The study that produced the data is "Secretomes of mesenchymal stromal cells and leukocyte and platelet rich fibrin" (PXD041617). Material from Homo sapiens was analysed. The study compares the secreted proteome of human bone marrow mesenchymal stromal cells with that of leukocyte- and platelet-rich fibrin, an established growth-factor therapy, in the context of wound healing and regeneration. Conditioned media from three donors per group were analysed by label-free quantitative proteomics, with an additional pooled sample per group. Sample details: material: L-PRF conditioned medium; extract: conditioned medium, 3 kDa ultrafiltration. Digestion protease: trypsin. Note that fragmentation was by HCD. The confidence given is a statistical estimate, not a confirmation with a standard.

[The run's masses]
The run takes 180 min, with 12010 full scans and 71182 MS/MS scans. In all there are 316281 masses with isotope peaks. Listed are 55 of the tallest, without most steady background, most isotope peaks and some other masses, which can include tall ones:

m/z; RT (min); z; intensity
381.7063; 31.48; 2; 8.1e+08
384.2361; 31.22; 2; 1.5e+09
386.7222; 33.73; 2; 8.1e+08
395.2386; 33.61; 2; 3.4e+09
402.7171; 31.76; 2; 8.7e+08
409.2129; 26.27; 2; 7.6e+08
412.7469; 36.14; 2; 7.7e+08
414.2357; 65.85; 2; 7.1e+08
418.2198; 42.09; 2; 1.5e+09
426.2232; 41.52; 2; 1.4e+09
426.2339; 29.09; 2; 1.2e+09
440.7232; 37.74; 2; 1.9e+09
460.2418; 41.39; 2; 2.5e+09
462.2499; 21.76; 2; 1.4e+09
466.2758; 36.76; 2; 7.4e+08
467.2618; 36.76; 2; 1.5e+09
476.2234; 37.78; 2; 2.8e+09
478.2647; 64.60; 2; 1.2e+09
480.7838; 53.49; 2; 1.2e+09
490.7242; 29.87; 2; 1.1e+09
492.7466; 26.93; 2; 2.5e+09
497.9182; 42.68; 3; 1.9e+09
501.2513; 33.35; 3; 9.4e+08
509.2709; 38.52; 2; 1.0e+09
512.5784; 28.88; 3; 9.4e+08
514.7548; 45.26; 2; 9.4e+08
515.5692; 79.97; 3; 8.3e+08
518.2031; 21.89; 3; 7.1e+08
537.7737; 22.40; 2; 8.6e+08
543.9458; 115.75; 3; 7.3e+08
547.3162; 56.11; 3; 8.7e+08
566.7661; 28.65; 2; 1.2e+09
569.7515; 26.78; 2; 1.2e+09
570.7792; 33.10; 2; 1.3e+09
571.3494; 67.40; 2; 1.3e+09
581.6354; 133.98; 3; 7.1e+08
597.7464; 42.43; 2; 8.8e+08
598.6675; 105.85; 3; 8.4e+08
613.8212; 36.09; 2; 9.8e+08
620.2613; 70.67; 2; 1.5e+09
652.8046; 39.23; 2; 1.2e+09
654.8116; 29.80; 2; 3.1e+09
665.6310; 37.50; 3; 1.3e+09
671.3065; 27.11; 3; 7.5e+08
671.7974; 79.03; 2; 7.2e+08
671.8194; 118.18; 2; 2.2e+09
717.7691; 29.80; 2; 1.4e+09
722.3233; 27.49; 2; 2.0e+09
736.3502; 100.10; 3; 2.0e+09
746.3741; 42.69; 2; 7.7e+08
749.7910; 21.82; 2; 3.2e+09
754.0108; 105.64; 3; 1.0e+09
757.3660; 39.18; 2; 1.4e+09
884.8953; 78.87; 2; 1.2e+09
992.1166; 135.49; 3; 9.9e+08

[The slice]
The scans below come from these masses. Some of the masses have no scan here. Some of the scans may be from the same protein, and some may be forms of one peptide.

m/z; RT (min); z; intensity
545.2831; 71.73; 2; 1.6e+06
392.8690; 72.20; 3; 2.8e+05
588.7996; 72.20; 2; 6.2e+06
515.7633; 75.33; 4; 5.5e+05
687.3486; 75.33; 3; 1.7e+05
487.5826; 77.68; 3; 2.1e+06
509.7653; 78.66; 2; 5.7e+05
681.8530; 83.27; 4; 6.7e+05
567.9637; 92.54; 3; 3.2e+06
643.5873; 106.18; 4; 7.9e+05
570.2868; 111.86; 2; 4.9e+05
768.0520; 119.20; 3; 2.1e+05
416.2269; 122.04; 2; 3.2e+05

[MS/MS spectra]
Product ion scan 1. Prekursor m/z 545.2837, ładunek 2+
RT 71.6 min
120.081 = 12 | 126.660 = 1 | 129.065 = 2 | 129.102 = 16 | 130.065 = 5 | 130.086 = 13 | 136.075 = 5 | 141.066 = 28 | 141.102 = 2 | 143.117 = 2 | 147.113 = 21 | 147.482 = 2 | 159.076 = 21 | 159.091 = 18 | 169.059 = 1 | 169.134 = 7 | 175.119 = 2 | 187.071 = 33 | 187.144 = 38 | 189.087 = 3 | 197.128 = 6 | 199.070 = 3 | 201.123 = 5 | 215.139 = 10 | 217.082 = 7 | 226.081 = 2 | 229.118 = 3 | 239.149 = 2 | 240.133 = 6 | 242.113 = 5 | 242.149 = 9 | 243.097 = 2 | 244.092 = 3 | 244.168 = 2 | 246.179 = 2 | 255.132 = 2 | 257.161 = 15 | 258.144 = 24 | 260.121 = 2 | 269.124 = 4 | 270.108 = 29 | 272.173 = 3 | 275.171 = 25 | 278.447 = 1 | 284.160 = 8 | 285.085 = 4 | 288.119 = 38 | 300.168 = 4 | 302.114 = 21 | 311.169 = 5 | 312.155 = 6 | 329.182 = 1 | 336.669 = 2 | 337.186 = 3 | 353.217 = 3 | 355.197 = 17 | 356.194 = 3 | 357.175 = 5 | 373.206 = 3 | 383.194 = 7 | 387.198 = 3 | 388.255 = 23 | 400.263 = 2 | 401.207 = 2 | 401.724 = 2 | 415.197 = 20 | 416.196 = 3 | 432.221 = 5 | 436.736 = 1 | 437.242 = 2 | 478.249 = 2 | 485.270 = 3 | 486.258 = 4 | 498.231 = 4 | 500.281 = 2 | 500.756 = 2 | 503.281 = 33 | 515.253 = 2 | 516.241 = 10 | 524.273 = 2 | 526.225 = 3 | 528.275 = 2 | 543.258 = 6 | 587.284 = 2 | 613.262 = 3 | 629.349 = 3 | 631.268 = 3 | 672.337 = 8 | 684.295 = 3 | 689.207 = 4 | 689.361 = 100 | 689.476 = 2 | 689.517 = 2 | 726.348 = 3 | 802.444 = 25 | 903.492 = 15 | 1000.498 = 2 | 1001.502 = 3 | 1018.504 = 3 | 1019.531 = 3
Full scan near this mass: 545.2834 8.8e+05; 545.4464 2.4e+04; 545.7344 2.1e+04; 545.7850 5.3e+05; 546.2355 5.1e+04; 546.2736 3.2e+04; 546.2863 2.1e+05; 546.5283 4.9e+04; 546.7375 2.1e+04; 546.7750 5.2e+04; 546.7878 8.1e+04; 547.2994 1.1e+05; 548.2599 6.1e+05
Fragment ions:
mz,ion
147.113,y1 +K
275.171,y2 +Q
388.255,y3 +I
503.281,y4 +D
689.361,y5 +W
802.444,y6 +L
401.724,y6^2
903.492,y7 +T
187.071,b2 +AD
288.119,b3 +T
401.207,b4 +L
587.284,b5 +W
129.102,y1-H2O
130.086,y1-NH3
257.161,y2-H2O
258.144,y2-NH3
485.270,y4-H2O
486.258,y4-NH3
672.337,y5-NH3
336.669,y5-NH3^2
1001.502,y8-NH3
500.756,y8-H2O^2
169.059,b2-H2O
270.108,b3-H2O
383.194,b4-H2O
684.295,b6-H2O
159.076,a2
260.121,a3
373.206,a4
187.144,internal-TL-CO
189.087,internal-DT-CO
197.128,internal-TL-H2O
199.070,internal-DT-H2O
201.123,internal-DI-CO
215.139,internal-TL
217.082,internal-DT
229.118,internal-DI
242.149,internal-IQ
272.173,internal-LW-CO
300.168,internal-LW
302.114,internal-WD
357.175,internal-DIQ
415.197,internal-LWD
516.241,internal-DTLW
543.258,internal-WDIQ
159.091,imm. W
Possible identities:
#1 ADTLWDIQK (prob. 0.99)

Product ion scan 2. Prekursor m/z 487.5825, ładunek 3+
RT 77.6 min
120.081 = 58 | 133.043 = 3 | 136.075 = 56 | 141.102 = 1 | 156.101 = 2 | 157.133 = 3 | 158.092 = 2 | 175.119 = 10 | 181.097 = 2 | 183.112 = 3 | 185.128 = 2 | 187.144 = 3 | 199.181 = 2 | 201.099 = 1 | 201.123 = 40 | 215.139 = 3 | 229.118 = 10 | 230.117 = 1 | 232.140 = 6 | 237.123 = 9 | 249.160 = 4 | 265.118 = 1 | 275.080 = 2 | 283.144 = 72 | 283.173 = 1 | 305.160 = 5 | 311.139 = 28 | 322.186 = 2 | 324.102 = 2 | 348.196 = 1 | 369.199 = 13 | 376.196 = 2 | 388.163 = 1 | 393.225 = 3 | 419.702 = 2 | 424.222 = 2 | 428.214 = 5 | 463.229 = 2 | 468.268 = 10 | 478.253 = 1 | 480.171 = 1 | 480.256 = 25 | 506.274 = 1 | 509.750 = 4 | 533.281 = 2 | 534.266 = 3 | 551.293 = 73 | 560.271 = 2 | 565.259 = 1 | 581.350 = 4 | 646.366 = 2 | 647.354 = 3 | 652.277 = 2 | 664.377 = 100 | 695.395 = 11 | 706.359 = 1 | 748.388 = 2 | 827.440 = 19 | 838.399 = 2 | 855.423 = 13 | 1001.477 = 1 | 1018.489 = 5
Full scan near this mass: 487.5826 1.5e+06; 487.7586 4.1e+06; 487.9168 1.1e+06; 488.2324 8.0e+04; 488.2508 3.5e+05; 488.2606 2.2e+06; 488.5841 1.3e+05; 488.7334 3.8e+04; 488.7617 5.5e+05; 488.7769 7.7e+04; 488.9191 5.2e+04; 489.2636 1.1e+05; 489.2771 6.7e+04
Fragment ions:
mz,ion
175.119,y1 +R
232.140,y2 +G
369.199,y3 +H
468.268,y4 +V
581.350,y5 +L
695.395,y6 +N
855.423,y7 +C[+57.0215]
428.214,y7^2
1018.489,y8 +Y
509.750,y8^2
560.271,y9^2 +T
229.118,b2 +DL
158.092,y1-NH3
838.399,y7-NH3
419.702,y7-NH3^2
201.123,a2
388.163,internal-C[+57.0215]NL
133.043,imm. C(cam)
136.075,imm. Y
Possible identities:
#1 DLLTYC[+57.0215]NLVHGR (prob. 0.99)

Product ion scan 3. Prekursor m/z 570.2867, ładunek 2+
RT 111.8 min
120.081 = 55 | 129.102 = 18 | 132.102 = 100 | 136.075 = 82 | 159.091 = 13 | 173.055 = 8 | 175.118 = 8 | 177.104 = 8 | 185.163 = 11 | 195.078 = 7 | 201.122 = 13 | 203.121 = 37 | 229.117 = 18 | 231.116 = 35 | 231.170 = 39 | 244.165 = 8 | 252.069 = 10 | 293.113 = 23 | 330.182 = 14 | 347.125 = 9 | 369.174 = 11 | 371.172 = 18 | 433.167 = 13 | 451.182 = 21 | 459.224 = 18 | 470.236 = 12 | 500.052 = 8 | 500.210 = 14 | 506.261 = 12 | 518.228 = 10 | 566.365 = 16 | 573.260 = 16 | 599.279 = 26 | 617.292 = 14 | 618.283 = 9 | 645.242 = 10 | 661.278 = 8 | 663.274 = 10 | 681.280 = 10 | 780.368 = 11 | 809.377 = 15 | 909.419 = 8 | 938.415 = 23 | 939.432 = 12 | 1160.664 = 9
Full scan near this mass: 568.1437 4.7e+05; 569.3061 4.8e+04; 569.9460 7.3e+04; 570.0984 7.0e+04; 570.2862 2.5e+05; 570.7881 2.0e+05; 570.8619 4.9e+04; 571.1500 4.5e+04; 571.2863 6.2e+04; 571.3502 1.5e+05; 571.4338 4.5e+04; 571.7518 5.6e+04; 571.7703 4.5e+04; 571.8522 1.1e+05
Fragment ions:
mz,ion
132.102,y1 +I
231.170,y2 +V
231.116,b2 +MV
330.182,b3 +V
459.224,b4 +E
617.292,b6 +SA
780.368,b7 +Y
909.419,b8 +E
599.279,b6-H2O
203.121,a2
201.122,internal-VE-CO
229.117,internal-VE
293.113,internal-YE
451.182,internal-ESAY
136.075,imm. Y
Possible identities:
#1 MVVESAYEVI (prob. 0.99)

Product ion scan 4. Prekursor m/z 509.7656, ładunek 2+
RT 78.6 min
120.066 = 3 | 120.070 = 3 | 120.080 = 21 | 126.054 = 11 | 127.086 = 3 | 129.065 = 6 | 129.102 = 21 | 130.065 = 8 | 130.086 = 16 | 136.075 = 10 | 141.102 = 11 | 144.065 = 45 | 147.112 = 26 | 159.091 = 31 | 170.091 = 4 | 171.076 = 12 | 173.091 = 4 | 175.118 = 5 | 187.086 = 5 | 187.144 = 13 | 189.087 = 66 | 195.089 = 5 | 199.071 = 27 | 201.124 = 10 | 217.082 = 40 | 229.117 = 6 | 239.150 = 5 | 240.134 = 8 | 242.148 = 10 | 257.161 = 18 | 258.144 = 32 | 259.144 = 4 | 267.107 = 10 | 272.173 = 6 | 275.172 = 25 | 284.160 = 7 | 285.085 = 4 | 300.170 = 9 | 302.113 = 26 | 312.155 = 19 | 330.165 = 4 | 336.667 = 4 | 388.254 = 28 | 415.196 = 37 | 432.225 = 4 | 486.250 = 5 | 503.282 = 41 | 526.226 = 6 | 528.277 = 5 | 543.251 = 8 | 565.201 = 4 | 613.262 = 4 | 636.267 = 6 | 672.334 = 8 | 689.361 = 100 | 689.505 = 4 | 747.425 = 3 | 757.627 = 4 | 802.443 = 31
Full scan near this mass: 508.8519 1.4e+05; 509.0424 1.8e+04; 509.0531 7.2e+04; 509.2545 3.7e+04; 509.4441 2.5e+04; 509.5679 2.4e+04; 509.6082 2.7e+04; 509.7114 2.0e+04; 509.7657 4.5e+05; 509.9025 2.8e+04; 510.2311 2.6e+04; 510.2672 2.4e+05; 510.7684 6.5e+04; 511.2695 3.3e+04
Compared with scan 1, this peptide measures about 71.04 Da lighter. Shared peaks include that scan's y1, y2, y3, y4, y5 and y6. Moved by the same mass: scan 1's b3 to 217.082 (b2 here), b4 to 330.165 (b3 here).
Fragment ions:
mz,ion
147.112,y1 +K
275.172,y2 +Q
388.254,y3 +I
503.282,y4 +D
689.361,y5 +W
802.443,y6 +L
217.082,b2 +DT
330.165,b3 +L
129.102,y1-H2O
130.086,y1-NH3
257.161,y2-H2O
258.144,y2-NH3
486.250,y4-NH3
672.334,y5-NH3
336.667,y5-NH3^2
199.071,b2-H2O
312.155,b3-H2O
613.262,b5-H2O
189.087,a2
201.124,internal-DI-CO
229.117,internal-DI
242.148,internal-IQ
272.173,internal-LW-CO
300.170,internal-LW
302.113,internal-WD
415.196,internal-LWD
528.277,internal-LWDI
543.251,internal-WDIQ
159.091,imm. W
Possible identities:
#1 DTLWDIQK (prob. 0.99)

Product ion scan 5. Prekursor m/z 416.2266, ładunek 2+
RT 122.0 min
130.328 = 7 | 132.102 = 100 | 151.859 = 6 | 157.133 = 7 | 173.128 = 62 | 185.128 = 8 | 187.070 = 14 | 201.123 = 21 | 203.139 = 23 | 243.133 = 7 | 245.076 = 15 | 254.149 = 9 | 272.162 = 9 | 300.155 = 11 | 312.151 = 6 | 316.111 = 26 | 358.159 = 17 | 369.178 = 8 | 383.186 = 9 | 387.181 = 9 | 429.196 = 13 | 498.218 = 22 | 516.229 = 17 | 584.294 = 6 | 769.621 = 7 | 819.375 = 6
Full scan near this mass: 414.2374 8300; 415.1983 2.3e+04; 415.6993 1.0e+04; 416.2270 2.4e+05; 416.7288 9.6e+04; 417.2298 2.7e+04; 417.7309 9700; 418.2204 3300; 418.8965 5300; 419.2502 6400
Fragment ions:
mz,ion
132.102,y1 +L
203.139,y2 +A
201.123,b2 +SL
272.162,b3 +A
516.229,b5 +DE
185.128,y2-H2O
254.149,b3-H2O
369.178,b4-H2O
498.218,b5-H2O
173.128,a2
187.070,internal-AD
243.133,internal-EL
245.076,internal-DE
300.155,internal-LAD
316.111,internal-ADE
358.159,internal-DEL
429.196,internal-LADE
Possible identities:
#1 SLADELAL (prob. 0.99)

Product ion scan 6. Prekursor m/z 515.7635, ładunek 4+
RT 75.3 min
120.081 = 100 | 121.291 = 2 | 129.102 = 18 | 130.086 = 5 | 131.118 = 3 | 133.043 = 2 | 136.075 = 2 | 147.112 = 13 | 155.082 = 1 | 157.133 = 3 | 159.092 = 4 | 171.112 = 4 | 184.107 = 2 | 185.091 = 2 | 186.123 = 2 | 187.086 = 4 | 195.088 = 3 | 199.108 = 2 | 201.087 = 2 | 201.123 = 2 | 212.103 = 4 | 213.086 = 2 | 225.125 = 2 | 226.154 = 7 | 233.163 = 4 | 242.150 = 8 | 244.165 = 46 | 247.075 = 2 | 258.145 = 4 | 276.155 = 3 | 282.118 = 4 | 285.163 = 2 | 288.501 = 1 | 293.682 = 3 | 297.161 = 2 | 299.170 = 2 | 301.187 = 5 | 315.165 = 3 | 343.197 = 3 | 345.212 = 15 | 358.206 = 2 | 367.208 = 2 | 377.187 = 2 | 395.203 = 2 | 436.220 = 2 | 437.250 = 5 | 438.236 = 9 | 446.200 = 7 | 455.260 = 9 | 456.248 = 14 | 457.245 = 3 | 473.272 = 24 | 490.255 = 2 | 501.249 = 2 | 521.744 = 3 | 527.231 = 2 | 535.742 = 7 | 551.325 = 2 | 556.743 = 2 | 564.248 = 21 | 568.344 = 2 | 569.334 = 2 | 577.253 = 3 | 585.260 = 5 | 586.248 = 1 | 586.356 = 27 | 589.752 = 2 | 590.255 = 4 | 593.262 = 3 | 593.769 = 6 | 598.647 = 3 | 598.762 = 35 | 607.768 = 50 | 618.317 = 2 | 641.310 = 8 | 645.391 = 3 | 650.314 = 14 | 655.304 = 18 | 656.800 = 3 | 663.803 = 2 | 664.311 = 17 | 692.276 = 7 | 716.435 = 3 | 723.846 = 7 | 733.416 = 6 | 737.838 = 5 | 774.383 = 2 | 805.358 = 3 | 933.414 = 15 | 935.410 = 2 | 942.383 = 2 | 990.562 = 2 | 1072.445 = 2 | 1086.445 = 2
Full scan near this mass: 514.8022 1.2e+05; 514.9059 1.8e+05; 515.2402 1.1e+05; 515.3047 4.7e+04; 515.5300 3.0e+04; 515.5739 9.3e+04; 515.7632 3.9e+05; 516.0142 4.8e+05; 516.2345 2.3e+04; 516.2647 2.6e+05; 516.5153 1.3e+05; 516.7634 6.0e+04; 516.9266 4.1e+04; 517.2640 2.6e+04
Fragment ions:
mz,ion
147.112,y1 +K
244.165,y2 +P
345.212,y3 +T
473.272,y4 +Q
586.356,y5 +L
293.682,y5^2
733.416,y6 +F
990.562,y9 +GSL
186.123,b2 +KG
315.165,b3 +E
446.200,b4 +M
577.253,b5 +M
692.276,b6 +D
805.358,b7 +L
933.414,b8 +Q
535.742,b9^2 +H
564.248,b10^2 +G
607.768,b11^2 +S
664.311,b12^2 +L
737.838,b13^2 +F
129.102,y1-H2O
130.086,y1-NH3
226.154,y2-H2O
455.260,y4-H2O
456.248,y4-NH3
568.344,y5-H2O
569.334,y5-NH3
285.163,y5-NH3^2
358.206,y6-H2O^2
297.161,b3-H2O
527.231,b9-NH3^2
598.762,b11-H2O^2
655.304,b12-H2O^2
171.112,internal-TP-CO
195.088,internal-HG
199.108,internal-TP
201.123,internal-SL
242.150,internal-LQ
247.075,internal-MD
258.145,internal-GSL
282.118,internal-HGS
343.197,internal-LQT
395.203,internal-HGSL
120.081,imm. F
Possible identities:
#1 KGEMMDLQHGSLFLQTPK (prob. 0.99)

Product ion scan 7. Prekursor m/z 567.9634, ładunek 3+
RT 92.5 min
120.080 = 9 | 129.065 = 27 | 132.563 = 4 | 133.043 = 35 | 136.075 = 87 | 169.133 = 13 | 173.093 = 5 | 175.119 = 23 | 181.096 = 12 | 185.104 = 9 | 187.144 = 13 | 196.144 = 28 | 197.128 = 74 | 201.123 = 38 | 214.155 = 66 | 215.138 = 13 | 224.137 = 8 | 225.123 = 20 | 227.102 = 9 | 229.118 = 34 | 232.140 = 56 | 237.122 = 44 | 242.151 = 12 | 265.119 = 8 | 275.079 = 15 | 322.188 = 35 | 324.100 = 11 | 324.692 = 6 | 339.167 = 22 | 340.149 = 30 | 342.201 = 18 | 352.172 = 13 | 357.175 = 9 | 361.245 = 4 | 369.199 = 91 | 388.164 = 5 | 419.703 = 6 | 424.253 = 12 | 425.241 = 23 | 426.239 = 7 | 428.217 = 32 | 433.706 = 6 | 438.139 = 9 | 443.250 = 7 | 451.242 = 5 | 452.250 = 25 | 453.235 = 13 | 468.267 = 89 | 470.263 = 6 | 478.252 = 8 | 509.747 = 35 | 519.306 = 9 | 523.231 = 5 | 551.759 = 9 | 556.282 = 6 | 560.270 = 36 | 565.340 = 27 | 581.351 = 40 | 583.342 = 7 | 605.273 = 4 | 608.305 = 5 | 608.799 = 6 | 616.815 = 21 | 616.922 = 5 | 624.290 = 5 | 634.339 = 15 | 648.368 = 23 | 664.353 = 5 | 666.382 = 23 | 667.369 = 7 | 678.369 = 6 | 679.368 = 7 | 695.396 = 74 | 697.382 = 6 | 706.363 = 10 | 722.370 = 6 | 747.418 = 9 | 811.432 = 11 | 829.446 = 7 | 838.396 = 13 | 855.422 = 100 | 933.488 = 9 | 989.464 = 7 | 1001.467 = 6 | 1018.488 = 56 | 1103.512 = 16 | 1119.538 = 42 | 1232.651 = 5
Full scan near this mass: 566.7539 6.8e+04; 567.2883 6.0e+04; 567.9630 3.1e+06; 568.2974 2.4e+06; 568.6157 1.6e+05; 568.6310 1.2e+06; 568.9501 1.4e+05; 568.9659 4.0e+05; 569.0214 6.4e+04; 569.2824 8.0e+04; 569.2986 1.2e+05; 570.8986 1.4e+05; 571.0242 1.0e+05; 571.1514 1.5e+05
Relative to scan 2, the neutral mass is about 241.14 Da heavier. Shared peaks include scan 2's y4, y5, y6, y7, y7^2, y8, y8^2 and y9^2. Moved by the same mass: scan 2's b2 to 470.263 (b4 here).
Fragment ions:
mz,ion
175.119,y1 +R
232.140,y2 +G
369.199,y3 +H
185.104,y3^2
468.267,y4 +V
581.351,y5 +L
695.396,y6 +N
855.422,y7 +C[+57.0215]
428.217,y7^2
1018.488,y8 +Y
509.747,y8^2
1119.538,y9 +T
560.270,y9^2
616.815,y10^2 +L
242.151,b2 +QI
357.175,b3 +D
470.263,b4 +L
583.342,b5 +L
352.172,y3-NH3
451.242,y4-NH3
678.369,y6-NH3
838.396,y7-NH3
419.703,y7-NH3^2
1001.467,y8-NH3
551.759,y9-NH3^2
608.305,y10-NH3^2
664.353,y11-H2O^2
224.137,b2-H2O
225.123,b2-NH3
339.167,b3-H2O
340.149,b3-NH3
452.250,b4-H2O
453.235,b4-NH3
565.340,b5-H2O
666.382,b6-H2O
667.369,b6-NH3
829.446,b7-H2O
989.464,b8-H2O
1103.512,b9-H2O
214.155,a2
187.144,internal-LT-CO
197.128,internal-LT-H2O
201.123,internal-ID-CO
215.138,internal-LT
229.118,internal-ID
237.122,internal-TY-CO
265.119,internal-TY
275.079,internal-C[+57.0215]N
324.100,internal-YC[+57.0215]
342.201,internal-IDL
388.164,internal-C[+57.0215]NL
443.250,internal-DLLT
133.043,imm. C(cam)
136.075,imm. Y
Possible identities:
#1 QIDLLTYC[+57.0215]NLVHGR (prob. 0.99)

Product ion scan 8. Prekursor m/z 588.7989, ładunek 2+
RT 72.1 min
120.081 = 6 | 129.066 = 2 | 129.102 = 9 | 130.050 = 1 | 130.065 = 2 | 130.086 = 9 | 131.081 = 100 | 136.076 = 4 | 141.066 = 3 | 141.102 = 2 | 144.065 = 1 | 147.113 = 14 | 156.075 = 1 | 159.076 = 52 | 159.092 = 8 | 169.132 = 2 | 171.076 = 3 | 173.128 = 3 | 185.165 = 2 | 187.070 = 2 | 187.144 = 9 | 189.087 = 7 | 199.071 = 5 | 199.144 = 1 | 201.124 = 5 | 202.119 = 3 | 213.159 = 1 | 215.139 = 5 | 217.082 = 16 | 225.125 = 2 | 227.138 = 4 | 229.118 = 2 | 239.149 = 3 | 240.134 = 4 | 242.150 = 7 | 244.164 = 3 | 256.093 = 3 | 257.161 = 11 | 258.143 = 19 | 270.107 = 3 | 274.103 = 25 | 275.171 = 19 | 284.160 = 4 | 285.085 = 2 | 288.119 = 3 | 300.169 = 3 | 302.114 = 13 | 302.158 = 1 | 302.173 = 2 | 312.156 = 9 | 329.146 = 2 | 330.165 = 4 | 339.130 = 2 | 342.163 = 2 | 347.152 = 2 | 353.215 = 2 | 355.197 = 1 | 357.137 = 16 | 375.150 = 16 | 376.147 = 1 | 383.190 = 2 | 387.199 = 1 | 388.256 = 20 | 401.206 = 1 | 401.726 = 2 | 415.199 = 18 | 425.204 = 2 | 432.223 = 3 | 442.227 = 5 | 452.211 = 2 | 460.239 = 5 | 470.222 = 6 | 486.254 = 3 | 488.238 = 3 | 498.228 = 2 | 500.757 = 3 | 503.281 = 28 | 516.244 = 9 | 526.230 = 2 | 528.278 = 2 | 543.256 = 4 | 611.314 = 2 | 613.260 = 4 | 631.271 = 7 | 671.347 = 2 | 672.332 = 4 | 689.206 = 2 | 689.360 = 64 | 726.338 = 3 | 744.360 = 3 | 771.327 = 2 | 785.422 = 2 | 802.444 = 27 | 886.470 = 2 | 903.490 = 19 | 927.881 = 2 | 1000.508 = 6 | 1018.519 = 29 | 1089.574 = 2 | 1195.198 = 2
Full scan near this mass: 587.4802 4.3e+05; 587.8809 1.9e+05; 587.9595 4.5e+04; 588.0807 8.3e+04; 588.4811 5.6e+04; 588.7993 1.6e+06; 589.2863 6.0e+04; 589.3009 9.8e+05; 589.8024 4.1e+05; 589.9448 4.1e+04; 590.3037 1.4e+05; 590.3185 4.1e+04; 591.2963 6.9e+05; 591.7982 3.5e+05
Relative to scan 1, the neutral mass is about 87.03 Da heavier. The peaks in common include scan 1's y1, y2, y3, y4, y5, y6, y6^2 and y7. Shifted by that mass: that scan's b2 to 274.103 (b3 here), b3 to 375.150 (b4 here), b4 to 488.238 (b5 here).
Fragment ions:
mz,ion
147.113,y1 +K
275.171,y2 +Q
388.256,y3 +I
503.281,y4 +D
689.360,y5 +W
802.444,y6 +L
401.726,y6^2
903.490,y7 +T
1018.519,y8 +D
159.076,b2 +SA
274.103,b3 +D
375.150,b4 +T
488.238,b5 +L
129.102,y1-H2O
130.086,y1-NH3
257.161,y2-H2O
258.143,y2-NH3
486.254,y4-NH3
671.347,y5-H2O
672.332,y5-NH3
785.422,y6-NH3
886.470,y7-NH3
1000.508,y8-H2O
500.757,y8-H2O^2
141.066,b2-H2O
256.093,b3-H2O
357.137,b4-H2O
470.222,b5-H2O
771.327,b7-H2O
131.081,a2
460.239,a5
187.070,internal-AD
187.144,internal-TL-CO
189.087,internal-DT-CO
199.071,internal-DT-H2O
201.124,internal-DI-CO
215.139,internal-TL
217.082,internal-DT
229.118,internal-DI
242.150,internal-IQ
270.107,internal-ADT-H2O
288.119,internal-ADT
300.169,internal-LW
302.114,internal-WD
312.156,internal-DTL-H2O
330.165,internal-DTL
415.199,internal-LWD
516.244,internal-DTLW
528.278,internal-LWDI
543.256,internal-WDIQ
159.092,imm. W
Possible identities:
#1 SADTLWDIQK (prob. 0.99)

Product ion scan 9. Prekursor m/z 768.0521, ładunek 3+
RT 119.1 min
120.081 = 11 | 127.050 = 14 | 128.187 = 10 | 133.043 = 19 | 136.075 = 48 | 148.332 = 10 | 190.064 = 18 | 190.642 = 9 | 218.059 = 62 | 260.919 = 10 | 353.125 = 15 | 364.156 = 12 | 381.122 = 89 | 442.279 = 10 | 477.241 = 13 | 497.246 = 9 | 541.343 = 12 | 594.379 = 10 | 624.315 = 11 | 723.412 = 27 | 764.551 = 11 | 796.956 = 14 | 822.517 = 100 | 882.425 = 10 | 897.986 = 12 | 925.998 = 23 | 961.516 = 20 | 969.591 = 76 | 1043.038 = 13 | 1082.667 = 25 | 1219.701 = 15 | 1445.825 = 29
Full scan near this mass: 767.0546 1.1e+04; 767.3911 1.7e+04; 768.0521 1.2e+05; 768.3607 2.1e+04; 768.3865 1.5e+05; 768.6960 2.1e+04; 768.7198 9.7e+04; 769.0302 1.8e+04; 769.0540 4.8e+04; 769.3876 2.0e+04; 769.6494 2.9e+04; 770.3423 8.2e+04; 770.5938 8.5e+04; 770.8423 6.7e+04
Fragment ions:
mz,ion
442.279,y4
541.343,y5 +V
822.517,y8 +PAL
969.591,y9 +F
1082.667,y10 +I
1445.825,y13 +PEH
723.412,y13^2
796.956,y14^2 +F
925.998,y17^2 +GSN
961.516,y18^2 +A
1043.038,y19^2 +Y
218.059,b2 +C[+57.0215]G
381.122,b3 +Y
133.043,a1
190.064,a2
353.125,a3
477.241,internal-PEHI
624.315,internal-PEHIF
120.081,imm. F
136.075,imm. Y
Possible identities:
#1 C[+57.0215]GYAGSNFPEHIFPALVGRPI (prob. 0.99)

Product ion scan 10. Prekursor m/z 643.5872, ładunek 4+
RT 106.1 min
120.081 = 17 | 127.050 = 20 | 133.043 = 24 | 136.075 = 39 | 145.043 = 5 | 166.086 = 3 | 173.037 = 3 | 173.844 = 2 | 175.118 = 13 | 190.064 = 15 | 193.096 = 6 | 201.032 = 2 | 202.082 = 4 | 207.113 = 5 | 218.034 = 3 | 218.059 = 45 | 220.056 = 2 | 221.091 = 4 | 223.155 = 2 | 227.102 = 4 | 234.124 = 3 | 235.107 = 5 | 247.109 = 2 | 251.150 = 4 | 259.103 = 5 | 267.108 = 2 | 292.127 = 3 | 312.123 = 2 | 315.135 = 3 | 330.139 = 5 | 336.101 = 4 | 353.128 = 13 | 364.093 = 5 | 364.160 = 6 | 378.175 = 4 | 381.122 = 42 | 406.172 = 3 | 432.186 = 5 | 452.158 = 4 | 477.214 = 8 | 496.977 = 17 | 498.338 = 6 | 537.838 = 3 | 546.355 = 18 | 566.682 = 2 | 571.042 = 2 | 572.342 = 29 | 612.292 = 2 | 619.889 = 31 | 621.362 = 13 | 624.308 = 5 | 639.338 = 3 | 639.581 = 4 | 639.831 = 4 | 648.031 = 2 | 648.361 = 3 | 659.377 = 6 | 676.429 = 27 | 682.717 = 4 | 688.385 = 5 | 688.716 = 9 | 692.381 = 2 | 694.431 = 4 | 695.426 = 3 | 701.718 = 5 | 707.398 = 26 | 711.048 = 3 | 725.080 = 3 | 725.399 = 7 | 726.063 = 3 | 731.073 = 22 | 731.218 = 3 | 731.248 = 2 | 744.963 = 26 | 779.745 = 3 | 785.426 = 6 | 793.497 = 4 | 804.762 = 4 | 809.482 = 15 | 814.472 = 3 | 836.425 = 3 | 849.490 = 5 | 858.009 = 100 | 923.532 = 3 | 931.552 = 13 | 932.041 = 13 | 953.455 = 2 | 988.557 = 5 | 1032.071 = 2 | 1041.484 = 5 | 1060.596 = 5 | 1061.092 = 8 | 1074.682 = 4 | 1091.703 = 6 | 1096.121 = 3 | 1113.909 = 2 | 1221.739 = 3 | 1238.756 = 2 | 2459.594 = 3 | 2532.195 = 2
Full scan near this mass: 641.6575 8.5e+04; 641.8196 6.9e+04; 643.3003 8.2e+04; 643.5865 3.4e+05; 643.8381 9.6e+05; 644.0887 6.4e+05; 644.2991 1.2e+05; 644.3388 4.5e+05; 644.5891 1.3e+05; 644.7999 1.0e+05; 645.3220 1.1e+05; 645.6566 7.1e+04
Compared with scan 9, the neutral mass is about 269.19 Da heavier. Shared peaks include that scan's b2 and b3. Shifted by that mass, divided by the ion's charge: that scan's y8 to 1091.703 (y10 here), y9 to 1238.756 (y11 here), y13^2 to 858.009 (y15^2 here), y14^2 to 931.552 (y16^2 here), y17^2 to 1060.596 (y19^2 here).
Fragment ions:
mz,ion
175.118,y1 +R
498.338,y4 +PII
1091.703,y10
546.355,y10^2
1238.756,y11 +F
619.889,y11^2
676.429,y12^2 +I
744.963,y13^2 +H
496.977,y13^3
809.482,y14^2 +E
858.009,y15^2 +P
572.342,y15^3
931.552,y16^2 +F
621.362,y16^3
988.557,y17^2 +N
659.377,y17^3
1032.071,y18^2 +S
688.385,y18^3
1060.596,y19^2 +G
707.398,y19^3
1096.121,y20^2 +A
731.073,y20^3
785.426,y21^3 +Y
218.059,b2 +C[+57.0215]G
381.122,b3 +Y
452.158,b4 +A
694.431,y6-NH3
793.497,y7-NH3
1074.682,y10-NH3
537.838,y10-NH3^2
1221.739,y11-NH3
849.490,y15-NH3^2
133.043,a1
190.064,a2
353.128,a3
639.338,p-NH3^4
193.096,internal-GY-CO
202.082,internal-SN
207.113,internal-YA-CO
221.091,internal-GY
223.155,internal-HI-CO
227.102,internal-PE
235.107,internal-YA
251.150,internal-HI
259.103,internal-GSN
267.108,internal-EH
292.127,internal-GYA
330.139,internal-AGSN
364.160,internal-PEH
406.172,internal-GSNF
120.081,imm. F
136.075,imm. Y
688.716,y18^3 M+1
1061.092,y19^2 M+1
Possible identities:
#1 C[+57.0215]GYAGSNFPEHIFPALVGRPIIR (prob. 0.99)

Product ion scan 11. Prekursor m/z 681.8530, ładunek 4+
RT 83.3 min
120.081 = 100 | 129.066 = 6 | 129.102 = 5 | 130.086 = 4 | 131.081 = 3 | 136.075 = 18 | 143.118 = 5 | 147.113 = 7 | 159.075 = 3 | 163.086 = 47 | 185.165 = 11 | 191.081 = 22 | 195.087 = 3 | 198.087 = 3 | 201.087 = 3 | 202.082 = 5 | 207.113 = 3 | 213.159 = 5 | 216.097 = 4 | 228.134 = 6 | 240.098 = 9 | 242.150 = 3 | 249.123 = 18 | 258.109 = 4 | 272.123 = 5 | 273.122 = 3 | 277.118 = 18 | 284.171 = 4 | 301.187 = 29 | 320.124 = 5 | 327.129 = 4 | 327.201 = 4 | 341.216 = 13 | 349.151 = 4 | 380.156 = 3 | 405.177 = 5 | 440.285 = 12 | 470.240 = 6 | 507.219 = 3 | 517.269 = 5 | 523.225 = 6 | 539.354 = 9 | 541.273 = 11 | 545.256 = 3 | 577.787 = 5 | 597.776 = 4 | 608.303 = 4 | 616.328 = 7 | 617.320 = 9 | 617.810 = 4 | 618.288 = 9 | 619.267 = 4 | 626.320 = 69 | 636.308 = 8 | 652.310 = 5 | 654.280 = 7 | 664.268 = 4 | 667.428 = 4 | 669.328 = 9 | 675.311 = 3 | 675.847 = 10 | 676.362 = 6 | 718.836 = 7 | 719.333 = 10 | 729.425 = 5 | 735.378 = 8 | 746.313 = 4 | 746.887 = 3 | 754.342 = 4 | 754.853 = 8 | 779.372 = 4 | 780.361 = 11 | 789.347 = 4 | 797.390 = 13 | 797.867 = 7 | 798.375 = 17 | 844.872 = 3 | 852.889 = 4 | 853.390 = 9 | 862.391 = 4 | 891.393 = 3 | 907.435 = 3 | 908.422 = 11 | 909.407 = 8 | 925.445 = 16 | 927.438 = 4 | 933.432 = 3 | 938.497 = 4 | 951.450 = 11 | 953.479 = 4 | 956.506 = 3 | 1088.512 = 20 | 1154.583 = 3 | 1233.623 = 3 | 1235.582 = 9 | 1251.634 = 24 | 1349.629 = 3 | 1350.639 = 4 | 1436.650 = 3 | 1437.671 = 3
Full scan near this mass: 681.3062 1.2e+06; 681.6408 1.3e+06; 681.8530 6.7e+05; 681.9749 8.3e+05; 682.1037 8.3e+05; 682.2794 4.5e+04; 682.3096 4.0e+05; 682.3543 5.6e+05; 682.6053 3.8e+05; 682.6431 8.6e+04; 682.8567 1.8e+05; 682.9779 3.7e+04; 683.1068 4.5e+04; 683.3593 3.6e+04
Fragment ions:
mz,ion
147.113,y1 +K
301.187,y3 +PG
517.269,y5 +SE
616.328,y6 +V
729.425,y7 +I
1154.583,y11
577.787,y11^2
1251.634,y12 +P
626.320,y12^2
675.847,y13^2 +V
746.887,y15^2 +AA
541.273,y16^3 +E
213.159,b2 +VI
341.216,b3 +Q
440.285,b4 +V
539.354,b5 +V
956.506,b9
129.102,y1-H2O
130.086,y1-NH3
1233.623,y12-H2O
617.320,y12-H2O^2
617.810,y12-NH3^2
938.497,b9-H2O
185.165,a2
198.087,internal-QS-H2O
201.087,internal-EA
202.082,internal-SN
216.097,internal-QS
228.134,internal-QV
242.150,internal-IQ
249.123,internal-FE-CO
272.123,internal-EAA
277.118,internal-FE
327.201,internal-QVV
523.225,internal-PSNSH
636.308,internal-PSNSHI
120.081,imm. F
Possible identities:
#1 VIQVVQSDSFEAAVPSNSHIVSEPGK (prob. 0.99)

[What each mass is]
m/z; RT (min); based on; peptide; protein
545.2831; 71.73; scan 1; ADTLWDIQK; LDHB
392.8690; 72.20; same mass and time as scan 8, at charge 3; SADTLWDIQK; LDHB
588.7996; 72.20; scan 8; SADTLWDIQK; LDHB
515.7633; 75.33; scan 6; KGEMMDLQHGSLFLQTPK; LDHB
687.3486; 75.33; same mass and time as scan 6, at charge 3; KGEMMDLQHGSLFLQTPK; LDHB
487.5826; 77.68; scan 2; DLLTYC[+57.0215]NLVHGR; CD226
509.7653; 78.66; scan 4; DTLWDIQK; LDHB
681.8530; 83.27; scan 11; VIQVVQSDSFEAAVPSNSHIVSEPGK; CD226
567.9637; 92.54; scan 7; QIDLLTYC[+57.0215]NLVHGR; CD226
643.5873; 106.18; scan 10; C[+57.0215]GYAGSNFPEHIFPALVGRPIIR; ACTR2
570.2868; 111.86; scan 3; MVVESAYEVI; LDHB
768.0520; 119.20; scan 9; C[+57.0215]GYAGSNFPEHIFPALVGRPI; ACTR2
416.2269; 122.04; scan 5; SLADELAL; LDHB

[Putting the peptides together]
- Scans 1, 3, 4, 5, 6 and 8: 6 peptides of L-lactate dehydrogenase B chain (LDHB, P07195). These scans cover residues 44-51, 60-77, 234-243 and 320-329 of its 334 residues.
- Scans 2, 7 and 11: 3 peptides of CD226 antigen (CD226, Q15762). These scans cover residues 121-146 and 172-185 of its 336 residues.
- Scans 9 and 10: 2 peptides of Actin-related protein 2 (ACTR2, P61160). These scans cover residues 20-42 of its 394 residues.